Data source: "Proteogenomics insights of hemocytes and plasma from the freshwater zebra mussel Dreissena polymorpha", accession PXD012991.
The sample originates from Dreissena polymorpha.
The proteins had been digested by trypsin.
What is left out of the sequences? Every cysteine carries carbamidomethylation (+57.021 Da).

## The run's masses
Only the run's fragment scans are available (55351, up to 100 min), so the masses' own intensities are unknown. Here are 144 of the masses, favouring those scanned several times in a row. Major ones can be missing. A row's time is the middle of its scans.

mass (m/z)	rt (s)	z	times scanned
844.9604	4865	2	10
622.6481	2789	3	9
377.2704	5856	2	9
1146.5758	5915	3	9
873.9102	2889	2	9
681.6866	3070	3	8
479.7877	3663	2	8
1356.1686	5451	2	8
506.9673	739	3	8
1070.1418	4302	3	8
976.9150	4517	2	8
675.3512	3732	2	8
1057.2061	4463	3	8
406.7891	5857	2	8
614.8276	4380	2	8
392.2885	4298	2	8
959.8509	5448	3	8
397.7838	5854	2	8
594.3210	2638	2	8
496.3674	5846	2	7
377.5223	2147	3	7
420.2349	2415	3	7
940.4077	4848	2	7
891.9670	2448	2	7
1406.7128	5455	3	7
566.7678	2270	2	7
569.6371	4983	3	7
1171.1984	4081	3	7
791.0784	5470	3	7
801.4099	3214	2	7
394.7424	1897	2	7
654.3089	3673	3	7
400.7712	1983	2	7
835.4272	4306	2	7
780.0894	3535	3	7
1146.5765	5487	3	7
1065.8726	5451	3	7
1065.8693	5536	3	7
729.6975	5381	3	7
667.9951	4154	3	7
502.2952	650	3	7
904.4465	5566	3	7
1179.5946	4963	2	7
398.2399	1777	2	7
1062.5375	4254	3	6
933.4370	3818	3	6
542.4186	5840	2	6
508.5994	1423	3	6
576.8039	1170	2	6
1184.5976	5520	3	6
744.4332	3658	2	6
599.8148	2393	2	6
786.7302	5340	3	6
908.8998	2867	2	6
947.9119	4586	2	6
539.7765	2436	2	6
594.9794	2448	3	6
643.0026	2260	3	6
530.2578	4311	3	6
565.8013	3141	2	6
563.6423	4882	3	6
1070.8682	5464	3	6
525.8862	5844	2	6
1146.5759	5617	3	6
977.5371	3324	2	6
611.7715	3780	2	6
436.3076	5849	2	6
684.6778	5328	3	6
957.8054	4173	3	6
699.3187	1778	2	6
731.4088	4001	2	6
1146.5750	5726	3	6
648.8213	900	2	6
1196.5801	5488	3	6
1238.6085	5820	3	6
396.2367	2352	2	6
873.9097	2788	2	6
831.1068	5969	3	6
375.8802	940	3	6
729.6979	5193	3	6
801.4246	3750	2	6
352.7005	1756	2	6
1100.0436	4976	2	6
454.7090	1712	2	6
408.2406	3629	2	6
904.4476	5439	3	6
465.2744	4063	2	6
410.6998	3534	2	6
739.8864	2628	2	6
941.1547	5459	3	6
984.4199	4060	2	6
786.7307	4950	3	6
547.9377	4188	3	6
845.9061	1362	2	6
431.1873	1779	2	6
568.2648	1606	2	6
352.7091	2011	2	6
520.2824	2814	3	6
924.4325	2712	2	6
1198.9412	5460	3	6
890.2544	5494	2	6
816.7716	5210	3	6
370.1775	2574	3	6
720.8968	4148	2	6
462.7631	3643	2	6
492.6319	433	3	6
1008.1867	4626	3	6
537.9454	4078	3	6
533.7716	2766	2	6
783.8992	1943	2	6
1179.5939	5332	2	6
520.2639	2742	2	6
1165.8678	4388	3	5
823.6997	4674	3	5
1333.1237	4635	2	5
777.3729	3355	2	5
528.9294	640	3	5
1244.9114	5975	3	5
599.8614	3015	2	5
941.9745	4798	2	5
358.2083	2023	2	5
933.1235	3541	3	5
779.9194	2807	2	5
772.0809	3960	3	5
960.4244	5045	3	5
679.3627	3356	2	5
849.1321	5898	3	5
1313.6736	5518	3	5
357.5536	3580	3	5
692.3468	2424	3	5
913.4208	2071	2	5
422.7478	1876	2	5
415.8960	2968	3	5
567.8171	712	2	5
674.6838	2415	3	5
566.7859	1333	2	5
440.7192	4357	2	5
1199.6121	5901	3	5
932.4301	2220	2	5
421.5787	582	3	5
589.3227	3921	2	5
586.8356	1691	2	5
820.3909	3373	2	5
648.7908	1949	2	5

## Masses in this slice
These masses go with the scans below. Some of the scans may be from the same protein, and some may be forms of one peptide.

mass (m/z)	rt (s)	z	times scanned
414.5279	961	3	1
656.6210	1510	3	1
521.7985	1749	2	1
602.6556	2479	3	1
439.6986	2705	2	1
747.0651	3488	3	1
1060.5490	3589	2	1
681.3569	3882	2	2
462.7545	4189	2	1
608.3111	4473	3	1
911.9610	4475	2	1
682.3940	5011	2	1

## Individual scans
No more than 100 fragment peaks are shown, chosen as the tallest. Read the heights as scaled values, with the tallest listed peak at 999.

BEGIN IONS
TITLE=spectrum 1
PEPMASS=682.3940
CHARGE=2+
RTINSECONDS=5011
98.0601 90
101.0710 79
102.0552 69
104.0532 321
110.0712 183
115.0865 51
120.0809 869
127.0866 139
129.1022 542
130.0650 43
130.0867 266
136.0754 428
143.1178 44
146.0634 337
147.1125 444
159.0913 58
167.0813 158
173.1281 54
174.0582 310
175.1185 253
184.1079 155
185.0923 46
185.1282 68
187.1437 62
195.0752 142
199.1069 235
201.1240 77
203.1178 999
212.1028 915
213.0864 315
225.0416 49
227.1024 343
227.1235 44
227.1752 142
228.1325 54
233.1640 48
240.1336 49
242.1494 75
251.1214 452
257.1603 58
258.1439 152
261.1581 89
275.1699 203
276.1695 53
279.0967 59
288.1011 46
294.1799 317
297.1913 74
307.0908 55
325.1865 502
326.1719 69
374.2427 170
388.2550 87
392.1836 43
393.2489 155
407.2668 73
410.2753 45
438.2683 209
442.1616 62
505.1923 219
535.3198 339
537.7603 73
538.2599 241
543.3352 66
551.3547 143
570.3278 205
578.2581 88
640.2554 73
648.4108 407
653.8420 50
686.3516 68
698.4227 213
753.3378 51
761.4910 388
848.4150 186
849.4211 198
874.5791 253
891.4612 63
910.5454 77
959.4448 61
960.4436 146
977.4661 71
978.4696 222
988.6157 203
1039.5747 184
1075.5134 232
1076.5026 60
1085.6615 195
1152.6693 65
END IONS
Interpretation: FMPNIILFIQK
Match probability: 0.99
Other candidates: none in contention
Protein: Myosin ID (DPMN_061933, A0A9D4HHM2)
What each peak is:
101.0710,Q immonium
104.0532,M immonium
120.0809,F immonium
129.1022,y1-H2O
130.0867,y1-NH3
147.1125,y1
251.1214,a2
257.1603,y2-H2O
258.1439,y2-NH3
275.1699,y2
325.1865,int(PNI)
374.2427,int(ILF)
388.2550,y3
438.2683,int(PNII)
535.3198,y4
543.3352,y9^2+
551.3547,int(PNIIL)
648.4108,y5
698.4227,int(PNIILF)
761.4910,y6
874.5791,y7
988.6157,y8
1085.6615,y9

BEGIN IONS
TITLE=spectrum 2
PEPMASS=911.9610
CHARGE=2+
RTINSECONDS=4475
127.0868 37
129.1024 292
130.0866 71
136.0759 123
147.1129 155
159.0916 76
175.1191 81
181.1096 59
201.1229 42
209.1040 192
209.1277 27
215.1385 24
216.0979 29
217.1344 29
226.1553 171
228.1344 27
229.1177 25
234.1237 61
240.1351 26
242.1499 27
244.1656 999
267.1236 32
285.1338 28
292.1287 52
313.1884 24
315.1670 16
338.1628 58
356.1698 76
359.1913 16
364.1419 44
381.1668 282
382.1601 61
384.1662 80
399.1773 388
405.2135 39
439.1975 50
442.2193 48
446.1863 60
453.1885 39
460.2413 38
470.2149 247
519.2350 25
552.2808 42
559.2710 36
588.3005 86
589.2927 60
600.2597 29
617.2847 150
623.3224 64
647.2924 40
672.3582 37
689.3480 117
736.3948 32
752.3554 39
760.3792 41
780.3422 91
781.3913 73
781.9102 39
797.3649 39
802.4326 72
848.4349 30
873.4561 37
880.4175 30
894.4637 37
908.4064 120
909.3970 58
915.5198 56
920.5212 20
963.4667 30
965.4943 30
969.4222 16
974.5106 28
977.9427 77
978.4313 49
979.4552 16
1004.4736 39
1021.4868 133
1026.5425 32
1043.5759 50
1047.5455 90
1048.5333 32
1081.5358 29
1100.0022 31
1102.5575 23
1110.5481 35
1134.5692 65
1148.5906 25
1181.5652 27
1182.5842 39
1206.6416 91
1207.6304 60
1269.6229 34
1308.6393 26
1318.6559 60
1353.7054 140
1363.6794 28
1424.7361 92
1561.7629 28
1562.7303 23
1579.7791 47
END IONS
Interpretation: NFHAFYQLITGATDPK
Match probability: 0.99
Other candidates: none in contention
Protein: Myosin ID (DPMN_061933, A0A9D4HHM2)
What each peak is:
129.1024,y1-H2O
130.0866,y1-NH3
136.0759,Y immonium
147.1129,y1
181.1096,int(HA-CO)
209.1040,int(HA)
215.1385,int(IT)
226.1553,y2-H2O
234.1237,a2
242.1499,int(QL)
244.1656,y2
285.1338,int(FH)
292.1287,int(YQ)
356.1698,int(FHA)
359.1913,y3
381.1668,b3-H2O
399.1773,b3
405.2135,int(YQL)
439.1975,int(FYQ)
442.2193,a4
453.1885,b4-NH3
460.2413,y4
470.2149,b4
519.2350,int(HAFY)
552.2808,int(FYQL)
559.2710,b9-NH3^2+
588.3005,y6
589.2927,a5
600.2597,b5-NH3
617.2847,b5
689.3480,y7
752.3554,a6
780.3422,b6
802.4326,y8
908.4064,b7
915.5198,y9
1004.4736,b8-NH3
1021.4868,b8
1026.5425,y10-NH3
1043.5759,y10
1134.5692,b9
1206.6416,y11
1353.7054,y12
1363.6794,b12
1424.7361,y13
1561.7629,b14-H2O
1562.7303,b14-NH3

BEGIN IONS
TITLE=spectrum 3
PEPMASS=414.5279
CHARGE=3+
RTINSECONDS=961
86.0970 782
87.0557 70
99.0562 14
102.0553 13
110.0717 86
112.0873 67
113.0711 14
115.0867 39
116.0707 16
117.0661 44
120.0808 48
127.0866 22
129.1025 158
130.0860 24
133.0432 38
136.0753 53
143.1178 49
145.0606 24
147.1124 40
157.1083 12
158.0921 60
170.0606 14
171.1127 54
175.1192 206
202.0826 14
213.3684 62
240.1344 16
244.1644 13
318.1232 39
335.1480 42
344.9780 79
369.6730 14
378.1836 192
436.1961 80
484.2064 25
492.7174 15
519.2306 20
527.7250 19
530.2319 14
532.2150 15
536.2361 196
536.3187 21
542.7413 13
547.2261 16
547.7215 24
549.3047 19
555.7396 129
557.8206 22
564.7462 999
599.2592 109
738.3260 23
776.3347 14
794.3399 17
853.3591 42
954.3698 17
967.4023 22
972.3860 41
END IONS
Interpretation: LGSNDRYTCR
Match probability: 0.99
Other candidates: none in contention
Protein: Myosin ID (DPMN_061933, A0A9D4HHM2)
What each peak is:
86.0970,L/I immonium
87.0557,N immonium
112.0873,R-NH3 immonium
117.0661,int(GS-CO)
133.0432,C(cam) immonium
136.0753,Y immonium
143.1178,a2
145.0606,int(GS)
157.1083,y1-H2O
158.0921,y1-NH3
171.1127,b2
175.1192,y1
202.0826,int(SN)
240.1344,b3-H2O
318.1232,y2-NH3
335.1480,y2
369.6730,y5-NH3^2+
378.1836,y5^2+
436.1961,y3
484.2064,y7-NH3^2+
492.7174,y7^2+
527.7250,y8-NH3^2+
536.2361,y8^2+
555.7396,y9-H2O^2+
564.7462,y9^2+
599.2592,y4
738.3260,y5-NH3
853.3591,y6-NH3
967.4023,y7-NH3

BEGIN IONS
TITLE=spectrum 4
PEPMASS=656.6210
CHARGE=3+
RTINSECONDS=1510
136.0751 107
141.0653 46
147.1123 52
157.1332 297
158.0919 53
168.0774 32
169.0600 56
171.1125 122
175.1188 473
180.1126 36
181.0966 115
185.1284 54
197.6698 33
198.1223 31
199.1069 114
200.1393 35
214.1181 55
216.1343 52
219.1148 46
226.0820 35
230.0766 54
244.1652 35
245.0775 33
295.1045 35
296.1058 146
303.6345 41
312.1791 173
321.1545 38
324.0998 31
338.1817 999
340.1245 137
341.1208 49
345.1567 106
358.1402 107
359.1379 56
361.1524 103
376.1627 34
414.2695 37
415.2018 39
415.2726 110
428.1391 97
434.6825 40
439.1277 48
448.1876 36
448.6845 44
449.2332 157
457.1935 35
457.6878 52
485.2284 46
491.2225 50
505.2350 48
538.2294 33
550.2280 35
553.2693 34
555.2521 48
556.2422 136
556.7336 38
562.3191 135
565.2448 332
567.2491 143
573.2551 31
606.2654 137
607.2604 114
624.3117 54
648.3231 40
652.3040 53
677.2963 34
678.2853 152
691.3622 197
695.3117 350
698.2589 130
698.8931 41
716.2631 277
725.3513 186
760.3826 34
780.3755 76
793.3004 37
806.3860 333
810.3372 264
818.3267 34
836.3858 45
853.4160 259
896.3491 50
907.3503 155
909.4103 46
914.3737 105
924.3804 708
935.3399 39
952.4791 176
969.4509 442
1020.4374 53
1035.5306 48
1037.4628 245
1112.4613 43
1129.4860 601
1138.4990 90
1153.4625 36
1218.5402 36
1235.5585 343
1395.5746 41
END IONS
Interpretation: QGGDSKCPTINDQNDYR
Match probability: 0.99
Other candidates: none in contention
Protein: Myosin ID (DPMN_061933, A0A9D4HHM2)
What each peak is:
136.0751,Y immonium
158.0919,a2
168.0774,b2-H2O
169.0600,b2-NH3
171.1125,int(PT-CO)
175.1188,y1
181.0966,int(PT-H2O)
198.1223,int(SK-H2O)
199.1069,int(PT)
216.1343,int(SK)
226.0820,b3-NH3
230.0766,int(ND)
321.1545,y2-NH3
338.1817,y2
340.1245,b4-H2O
358.1402,b4
359.1379,int(CPT)
376.1627,int(SKC)
428.1391,b5-NH3
457.1935,b9-H2O^2+
457.6878,b9-NH3^2+
550.2280,y4-NH3
555.2521,b6-H2O
556.2422,b6-NH3
567.2491,y4
573.2551,b6
677.2963,y5-H2O
678.2853,y5-NH3
695.3117,y5
716.2631,b7-NH3
793.3004,y6-NH3
810.3372,y6
907.3503,y7-NH3
914.3737,b9-NH3
924.3804,y7
1020.4374,y8-NH3
1037.4628,y8
1138.4990,y9
1218.5402,y10-NH3
1235.5585,y10
1395.5746,y11
Probably co-isolated: AICYDELHHR, charge 2, m/z 657.31; its peaks: b2 185.1284, y2 312.1791, b3 345.1567, y3 449.2332, y4 562.3191, y5 691.3622, y6 806.3860, y7 969.4509, y8 1129.4860

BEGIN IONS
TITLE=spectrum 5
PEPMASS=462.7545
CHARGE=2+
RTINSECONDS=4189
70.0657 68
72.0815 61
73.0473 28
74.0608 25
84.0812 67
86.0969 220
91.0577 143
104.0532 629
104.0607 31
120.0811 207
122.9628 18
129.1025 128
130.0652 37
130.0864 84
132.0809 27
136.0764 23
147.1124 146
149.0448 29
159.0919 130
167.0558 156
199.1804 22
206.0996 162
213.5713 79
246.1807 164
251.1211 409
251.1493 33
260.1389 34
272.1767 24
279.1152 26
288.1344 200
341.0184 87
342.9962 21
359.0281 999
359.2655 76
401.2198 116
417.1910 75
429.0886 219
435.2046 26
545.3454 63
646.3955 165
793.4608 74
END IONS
Interpretation: MFTWLVK
Match probability: 0.50
Other candidates: MFTWIVK (0.50)
Protein: Myosin ID (DPMN_061933, A0A9D4HHM2)
What each peak is for the first candidate:
72.0815,V immonium
74.0608,T immonium
84.0812,K-NH3 immonium
86.0969,L/I immonium
104.0532,M immonium
120.0811,F immonium
129.1025,y1-H2O
130.0864,y1-NH3
147.1124,y1
159.0919,W immonium
246.1807,y2
251.1211,a2
260.1389,int(TW-CO)
279.1152,b2
288.1344,int(TW)
359.2655,y3
401.2198,int(TWL)
417.1910,int(FTW-H2O)
435.2046,int(FTW)
545.3454,y4
646.3955,y5
793.4608,y6

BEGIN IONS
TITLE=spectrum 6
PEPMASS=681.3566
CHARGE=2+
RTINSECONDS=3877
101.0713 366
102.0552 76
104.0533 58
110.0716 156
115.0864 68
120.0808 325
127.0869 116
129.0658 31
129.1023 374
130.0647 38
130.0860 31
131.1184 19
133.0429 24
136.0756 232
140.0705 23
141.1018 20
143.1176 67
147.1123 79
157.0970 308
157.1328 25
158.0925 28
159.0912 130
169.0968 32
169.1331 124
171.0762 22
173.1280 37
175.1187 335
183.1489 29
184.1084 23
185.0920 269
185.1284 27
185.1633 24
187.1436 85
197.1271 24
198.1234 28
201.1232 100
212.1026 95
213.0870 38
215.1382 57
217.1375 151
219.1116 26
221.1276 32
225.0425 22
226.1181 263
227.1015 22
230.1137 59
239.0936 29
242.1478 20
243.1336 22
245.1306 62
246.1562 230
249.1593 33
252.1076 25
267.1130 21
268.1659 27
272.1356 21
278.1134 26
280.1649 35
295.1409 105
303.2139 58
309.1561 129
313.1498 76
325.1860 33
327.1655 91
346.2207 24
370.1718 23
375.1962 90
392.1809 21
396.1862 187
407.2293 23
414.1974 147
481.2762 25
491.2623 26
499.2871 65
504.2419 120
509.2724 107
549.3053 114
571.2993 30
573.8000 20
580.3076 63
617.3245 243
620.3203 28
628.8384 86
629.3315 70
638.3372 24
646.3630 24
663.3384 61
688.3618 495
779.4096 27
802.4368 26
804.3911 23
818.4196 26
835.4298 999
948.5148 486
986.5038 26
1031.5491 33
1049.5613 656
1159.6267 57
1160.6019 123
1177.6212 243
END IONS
Interpretation: SPQTLFALEEAR
Match probability: 0.99
Other candidates: none in contention
Protein: Myosin ID (DPMN_061933, A0A9D4HHM2)
What each peak is:
101.0713,Q immonium
102.0552,E immonium
120.0808,F immonium
157.0970,a2
157.1328,int(AL-CO)
158.0925,y1-NH3
175.1187,y1
185.0920,b2
185.1284,int(AL)
187.1436,int(TL-CO)
197.1271,int(TL-H2O)
198.1234,int(PQ-CO)
212.1026,int(QT-H2O)
215.1382,int(TL)
219.1116,int(FA)
226.1181,int(PQ)
230.1137,int(QT)
243.1336,int(LE)
246.1562,y2
295.1409,b3-H2O
309.1561,int(PQT-H2O)
313.1498,b3
327.1655,int(PQT)
375.1962,y3
396.1862,b4-H2O
414.1974,b4
504.2419,y4
509.2724,b5-H2O
580.3076,y10-H2O^2+
617.3245,y5
628.8384,y11-H2O^2+
629.3315,y11-NH3^2+
688.3618,y6
835.4298,y7
948.5148,y8
1031.5491,y9-H2O
1049.5613,y9
1160.6019,y10-NH3
1177.6212,y10

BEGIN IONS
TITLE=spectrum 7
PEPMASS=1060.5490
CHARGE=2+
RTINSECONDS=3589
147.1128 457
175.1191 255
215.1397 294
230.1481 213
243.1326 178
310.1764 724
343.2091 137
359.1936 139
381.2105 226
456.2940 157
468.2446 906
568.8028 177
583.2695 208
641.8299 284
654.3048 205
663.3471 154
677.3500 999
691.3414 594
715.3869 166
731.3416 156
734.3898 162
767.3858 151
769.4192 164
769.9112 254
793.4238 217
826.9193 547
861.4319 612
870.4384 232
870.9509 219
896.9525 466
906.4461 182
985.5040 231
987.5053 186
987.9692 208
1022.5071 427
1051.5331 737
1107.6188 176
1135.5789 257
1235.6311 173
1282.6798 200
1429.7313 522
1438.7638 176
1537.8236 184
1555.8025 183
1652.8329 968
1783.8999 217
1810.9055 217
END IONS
Interpretation: EIYERPPHIFALADSAYK
Match probability: 0.99
Other candidates: none in contention
Protein: Myosin ID (DPMN_061933, A0A9D4HHM2)
What each peak is:
147.1128,y1
215.1397,a2
243.1326,b2
310.1764,y2
381.2105,y3
468.2446,y4
583.2695,y5
641.8299,b10^2+
654.3048,y6
663.3471,a5
677.3500,b11^2+
691.3414,b5
715.3869,y13^2+
767.3858,y7
769.4192,b13^2+
793.4238,y14^2+
826.9193,b14^2+
861.4319,b15-H2O^2+
870.4384,b15^2+
896.9525,b16-H2O^2+
985.5040,y9
987.5053,b17^2+
1022.5071,b8
1051.5331,precursor-H2O^2+
1135.5789,b9
1235.6311,y11
1282.6798,b10
1429.7313,y13
1537.8236,b13
1652.8329,b14
1810.9055,b16

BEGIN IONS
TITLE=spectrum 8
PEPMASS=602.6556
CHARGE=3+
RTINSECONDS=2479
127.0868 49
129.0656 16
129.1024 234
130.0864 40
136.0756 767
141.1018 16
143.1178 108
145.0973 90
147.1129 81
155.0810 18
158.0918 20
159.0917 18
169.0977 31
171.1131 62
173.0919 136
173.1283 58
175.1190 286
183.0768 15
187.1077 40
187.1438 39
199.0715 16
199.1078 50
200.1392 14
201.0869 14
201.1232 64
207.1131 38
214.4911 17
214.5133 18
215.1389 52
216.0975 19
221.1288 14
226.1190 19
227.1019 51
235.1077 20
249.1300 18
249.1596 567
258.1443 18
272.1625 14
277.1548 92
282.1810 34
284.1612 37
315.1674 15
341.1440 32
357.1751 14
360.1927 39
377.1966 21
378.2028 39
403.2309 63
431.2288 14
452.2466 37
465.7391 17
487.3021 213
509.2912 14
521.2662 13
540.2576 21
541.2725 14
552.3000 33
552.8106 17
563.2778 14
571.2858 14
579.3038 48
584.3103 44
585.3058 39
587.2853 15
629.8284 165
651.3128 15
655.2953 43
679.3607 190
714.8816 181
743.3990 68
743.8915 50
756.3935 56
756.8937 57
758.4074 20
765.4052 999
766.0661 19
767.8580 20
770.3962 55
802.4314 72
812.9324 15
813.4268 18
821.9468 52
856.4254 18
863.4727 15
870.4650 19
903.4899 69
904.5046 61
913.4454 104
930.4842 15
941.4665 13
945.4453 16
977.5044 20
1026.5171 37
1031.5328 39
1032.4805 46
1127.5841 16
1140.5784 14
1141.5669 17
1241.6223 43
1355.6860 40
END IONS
Interpretation: YITAVTNIGGRQEVER
Match probability: 0.99
Other candidates: none in contention
Protein: Myosin ID (DPMN_061933, A0A9D4HHM2)
What each peak is:
136.0756,Y immonium
143.1178,int(AV-CO)
145.0973,int(TA-CO)
155.0810,int(TA-H2O)
158.0918,y1-NH3
171.1131,int(AV)
173.0919,int(TA)
173.1283,int(VT-CO)
175.1190,y1
187.1438,int(IT-CO)
201.1232,int(VT)
215.1389,int(IT)
216.0975,int(TN)
249.1596,a2
272.1625,int(TAV)
277.1548,b2
315.1674,int(VTN)
357.1751,int(QEV)
360.1927,b3-H2O
378.2028,b3
403.2309,y3
431.2288,b4-H2O
465.7391,y8^2+
579.3038,y10^2+
629.8284,y11^2+
679.3607,y12^2+
714.8816,y13^2+
756.3935,y14-H2O^2+
756.8937,y14-NH3^2+
765.4052,y14^2+
813.4268,y15-NH3^2+
821.9468,y15^2+
856.4254,y7-NH3
913.4454,y8-NH3
930.4842,y8
1140.5784,y10-NH3
1241.6223,y11-NH3

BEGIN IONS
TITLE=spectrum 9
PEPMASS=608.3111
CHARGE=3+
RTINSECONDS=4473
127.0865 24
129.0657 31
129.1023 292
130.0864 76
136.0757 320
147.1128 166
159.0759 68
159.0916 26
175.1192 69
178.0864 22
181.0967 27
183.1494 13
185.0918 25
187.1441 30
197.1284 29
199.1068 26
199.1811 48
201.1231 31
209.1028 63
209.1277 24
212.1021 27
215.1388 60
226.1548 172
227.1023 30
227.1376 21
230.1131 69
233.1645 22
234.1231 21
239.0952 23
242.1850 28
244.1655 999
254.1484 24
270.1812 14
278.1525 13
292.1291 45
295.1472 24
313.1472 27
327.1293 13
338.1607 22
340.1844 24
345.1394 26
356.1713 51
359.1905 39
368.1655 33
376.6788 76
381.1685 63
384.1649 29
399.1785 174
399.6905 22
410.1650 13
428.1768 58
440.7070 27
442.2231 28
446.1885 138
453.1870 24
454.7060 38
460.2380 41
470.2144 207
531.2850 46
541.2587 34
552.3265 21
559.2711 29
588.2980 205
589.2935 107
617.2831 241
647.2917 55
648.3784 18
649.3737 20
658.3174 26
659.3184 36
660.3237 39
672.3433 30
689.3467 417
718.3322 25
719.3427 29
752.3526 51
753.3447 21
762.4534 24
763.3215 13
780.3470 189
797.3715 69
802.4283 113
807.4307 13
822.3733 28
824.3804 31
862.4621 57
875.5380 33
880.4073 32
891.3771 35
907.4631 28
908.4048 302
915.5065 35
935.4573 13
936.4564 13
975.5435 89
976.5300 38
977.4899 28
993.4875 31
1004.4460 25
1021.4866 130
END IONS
Same neutral mass as scan 2, at another charge and at about the same time. Recurring here: that scan's y1, y2, y3, y4, y6, y7, y8 and y9.
Interpretation: NFHAFYQLITGATDPK
Match probability: 0.99
Other candidates: none in contention
Protein: Myosin ID (DPMN_061933, A0A9D4HHM2)
What each peak is:
129.0657,int(GA)
129.1023,y1-H2O
130.0864,y1-NH3
136.0757,Y immonium
147.1128,y1
159.0759,int(TG)
187.1441,int(IT-CO)
197.1284,int(IT-H2O)
209.1028,int(HA)
212.1021,int(TGA-H2O)
215.1388,int(IT)
226.1548,y2-H2O
227.1376,y2-NH3
230.1131,int(TGA)
234.1231,a2
244.1655,y2
292.1291,int(YQ)
345.1394,int(GATD)
356.1713,int(FHA)
359.1905,y3
381.1685,b3-H2O
399.1785,b3
442.2231,a4
446.1885,b7-NH3^2+
453.1870,b4-NH3
454.7060,b7^2+
460.2380,y4
470.2144,b4
559.2711,b9-NH3^2+
588.2980,y6
617.2831,b5
689.3467,y7
752.3526,a6
763.3215,b6-NH3
780.3470,b6
802.4283,y8
880.4073,a7
891.3771,b7-NH3
908.4048,b7
915.5065,y9
993.4875,a8
1021.4866,b8

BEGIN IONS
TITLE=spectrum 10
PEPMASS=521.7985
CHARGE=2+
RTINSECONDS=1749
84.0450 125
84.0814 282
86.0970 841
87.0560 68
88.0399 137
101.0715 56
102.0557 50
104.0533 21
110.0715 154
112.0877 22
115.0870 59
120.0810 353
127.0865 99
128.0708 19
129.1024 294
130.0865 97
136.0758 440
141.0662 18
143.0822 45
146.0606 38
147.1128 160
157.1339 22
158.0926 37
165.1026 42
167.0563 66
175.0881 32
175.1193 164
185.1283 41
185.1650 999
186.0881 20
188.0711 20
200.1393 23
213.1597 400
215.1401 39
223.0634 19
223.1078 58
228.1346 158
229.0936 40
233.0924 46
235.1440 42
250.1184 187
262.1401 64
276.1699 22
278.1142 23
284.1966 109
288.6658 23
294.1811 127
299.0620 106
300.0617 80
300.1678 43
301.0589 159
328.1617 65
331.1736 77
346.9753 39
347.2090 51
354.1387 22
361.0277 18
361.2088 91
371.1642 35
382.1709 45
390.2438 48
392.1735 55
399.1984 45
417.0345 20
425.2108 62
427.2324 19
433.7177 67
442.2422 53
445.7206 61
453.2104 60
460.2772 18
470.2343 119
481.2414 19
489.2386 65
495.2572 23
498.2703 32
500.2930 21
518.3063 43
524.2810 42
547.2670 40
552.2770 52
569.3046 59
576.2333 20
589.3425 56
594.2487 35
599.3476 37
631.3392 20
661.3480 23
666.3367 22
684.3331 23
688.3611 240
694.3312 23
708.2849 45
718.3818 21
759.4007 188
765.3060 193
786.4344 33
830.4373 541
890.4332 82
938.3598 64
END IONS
Interpretation: VIAAGGNVVDK
Match probability: 0.99
Other candidates: none in contention
Protein: Myosin ID (DPMN_061933, A0A9D4HHM2)
What each peak is:
84.0814,K-NH3 immonium
86.0970,L/I immonium
87.0560,N immonium
88.0399,D immonium
129.1024,y1-H2O
130.0865,y1-NH3
147.1128,y1
185.1650,a2
186.0881,int(AGG)
213.1597,b2
229.0936,int(GGN)
262.1401,y2
284.1966,b3
328.1617,int(GGNV)
361.2088,y3
460.2772,y4
631.3392,y6
688.3611,y7
759.4007,y8
830.4373,y9

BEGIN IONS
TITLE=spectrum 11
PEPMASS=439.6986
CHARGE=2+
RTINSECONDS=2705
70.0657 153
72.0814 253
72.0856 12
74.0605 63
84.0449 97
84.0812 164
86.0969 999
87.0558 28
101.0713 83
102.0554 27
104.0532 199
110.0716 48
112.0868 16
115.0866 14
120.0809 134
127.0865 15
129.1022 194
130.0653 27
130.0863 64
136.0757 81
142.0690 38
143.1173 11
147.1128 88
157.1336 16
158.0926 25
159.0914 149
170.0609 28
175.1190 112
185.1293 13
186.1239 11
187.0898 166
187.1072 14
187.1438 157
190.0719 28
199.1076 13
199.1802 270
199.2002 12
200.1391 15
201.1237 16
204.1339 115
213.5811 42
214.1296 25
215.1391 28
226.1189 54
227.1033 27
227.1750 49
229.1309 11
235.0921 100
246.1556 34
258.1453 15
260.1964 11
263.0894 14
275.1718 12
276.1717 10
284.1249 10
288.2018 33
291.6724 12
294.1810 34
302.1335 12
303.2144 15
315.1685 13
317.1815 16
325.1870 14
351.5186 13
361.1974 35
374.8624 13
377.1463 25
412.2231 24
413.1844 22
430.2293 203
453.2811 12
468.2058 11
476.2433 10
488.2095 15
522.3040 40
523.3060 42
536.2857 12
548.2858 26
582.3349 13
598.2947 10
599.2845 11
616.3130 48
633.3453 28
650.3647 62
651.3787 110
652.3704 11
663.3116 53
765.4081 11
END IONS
Interpretation: MMWPEGK
Match probability: 0.85
Other candidates: none in contention
Protein: Myosin ID (DPMN_061933, A0A9D4HHM2)
What each peak is:
70.0657,P immonium
84.0449,E-H2O immonium
84.0812,K-NH3 immonium
102.0554,E immonium
104.0532,M immonium
129.1022,y1-H2O
130.0863,y1-NH3
147.1128,y1
159.0914,W immonium
186.1239,y2-H2O
187.1072,y2-NH3
204.1339,y2
235.0921,a2
263.0894,b2
284.1249,int(PEG)
315.1685,y3-H2O
412.2231,y4-H2O
413.1844,int(WPE)
430.2293,y4
598.2947,y5-H2O
599.2845,y5-NH3
616.3130,y5

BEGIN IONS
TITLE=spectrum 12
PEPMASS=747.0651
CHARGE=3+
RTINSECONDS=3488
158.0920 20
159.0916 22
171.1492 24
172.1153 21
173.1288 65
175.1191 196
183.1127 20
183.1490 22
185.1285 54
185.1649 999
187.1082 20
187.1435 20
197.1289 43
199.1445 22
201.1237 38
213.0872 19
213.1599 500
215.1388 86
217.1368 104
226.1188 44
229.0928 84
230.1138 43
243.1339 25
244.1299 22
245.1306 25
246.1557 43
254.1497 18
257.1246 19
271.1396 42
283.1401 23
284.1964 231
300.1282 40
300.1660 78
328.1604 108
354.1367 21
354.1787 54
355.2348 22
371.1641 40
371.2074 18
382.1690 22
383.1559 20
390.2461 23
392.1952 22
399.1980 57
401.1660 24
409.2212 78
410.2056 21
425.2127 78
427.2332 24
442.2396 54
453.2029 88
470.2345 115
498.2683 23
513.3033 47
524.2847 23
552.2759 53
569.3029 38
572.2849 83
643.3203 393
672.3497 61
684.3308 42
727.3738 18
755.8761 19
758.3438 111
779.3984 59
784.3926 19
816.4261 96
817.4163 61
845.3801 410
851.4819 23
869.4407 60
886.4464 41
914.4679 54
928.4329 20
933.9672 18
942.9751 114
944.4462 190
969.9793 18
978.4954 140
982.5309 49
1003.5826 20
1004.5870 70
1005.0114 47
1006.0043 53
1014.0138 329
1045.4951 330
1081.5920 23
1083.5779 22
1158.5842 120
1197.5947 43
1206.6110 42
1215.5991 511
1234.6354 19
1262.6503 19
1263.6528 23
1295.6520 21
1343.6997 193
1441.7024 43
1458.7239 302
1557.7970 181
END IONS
Relative to scan 10, this peptide measures about 1196.59 Da heavier. Shared peaks include scan 10's b2 and b3. Moved by the same mass: scan 10's y1 to 1343.6997 (y12 here), y2 to 1458.7239 (y13 here), y3 to 1557.7970 (y14 here).
Interpretation: VIAAGGNVVDKGLTVSDAYYAR
Match probability: 0.99
Other candidates: none in contention
Protein: Myosin ID (DPMN_061933, A0A9D4HHM2)
What each peak is:
158.0920,y1-NH3
171.1492,int(VV-CO)
173.1288,int(TV-CO)
175.1191,y1
183.1127,int(TV-H2O)
185.1285,int(IA)
185.1649,a2
187.1082,int(VS)
187.1435,int(LT-CO)
197.1289,int(LT-H2O)
199.1445,int(VV)
201.1237,int(TV)
213.1599,b2
215.1388,int(LT)
229.0928,int(GGN)
244.1299,int(DK)
246.1557,y2
257.1246,int(AAGG)
271.1396,int(GNV)
284.1964,b3
300.1282,int(AGGN)
328.1604,int(GGNV)
355.2348,b4
371.1641,y6-NH3^2+
392.1952,y3-NH3
409.2212,y3
572.2849,y4
643.3203,y5
672.3497,y12^2+
758.3438,y6
779.3984,y14^2+
845.3801,y7
914.4679,y17^2+
933.9672,y18-H2O^2+
942.9751,y18^2+
944.4462,y8
969.9793,y19-NH3^2+
978.4954,y19^2+
1005.0114,y20-H2O^2+
1014.0138,y20^2+
1045.4951,y9
1081.5920,b12
1158.5842,y10
1197.5947,y11-H2O
1215.5991,y11
1343.6997,y12
1441.7024,y13-NH3
1458.7239,y13
1557.7970,y14

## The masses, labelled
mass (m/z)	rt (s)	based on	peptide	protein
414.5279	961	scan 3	LGSNDRYTCR	Myosin ID (A0A9D4HHM2)
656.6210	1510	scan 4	QGGDSKCPTINDQNDYR	Myosin ID (A0A9D4HHM2)
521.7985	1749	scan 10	VIAAGGNVVDK	Myosin ID (A0A9D4HHM2)
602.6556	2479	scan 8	YITAVTNIGGRQEVER	Myosin ID (A0A9D4HHM2)
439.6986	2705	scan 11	MMWPEGK	Myosin ID (A0A9D4HHM2)
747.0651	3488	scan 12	VIAAGGNVVDKGLTVSDAYYAR	Myosin ID (A0A9D4HHM2)
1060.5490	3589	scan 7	EIYERPPHIFALADSAYK	Myosin ID (A0A9D4HHM2)
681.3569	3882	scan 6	SPQTLFALEEAR	Myosin ID (A0A9D4HHM2)
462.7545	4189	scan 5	MFTWLVK (I or L uncertain)	Myosin ID (A0A9D4HHM2)
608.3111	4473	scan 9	NFHAFYQLITGATDPK	Myosin ID (A0A9D4HHM2)
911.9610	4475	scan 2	NFHAFYQLITGATDPK	Myosin ID (A0A9D4HHM2)
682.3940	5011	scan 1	FMPNIILFIQK	Myosin ID (A0A9D4HHM2)

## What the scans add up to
- Scans 1, 2, 3, 4, 5, 6, 7, 8, 9, 10, 11 and 12: 11 peptides of Myosin ID (DPMN_061933, A0A9D4HHM2). These scans cover residues 72-89, 120-135, 202-217, 235-251, 325-346, 357-363, 485-494, 551-557, 688-699 and 702-712 of its 1010 residues.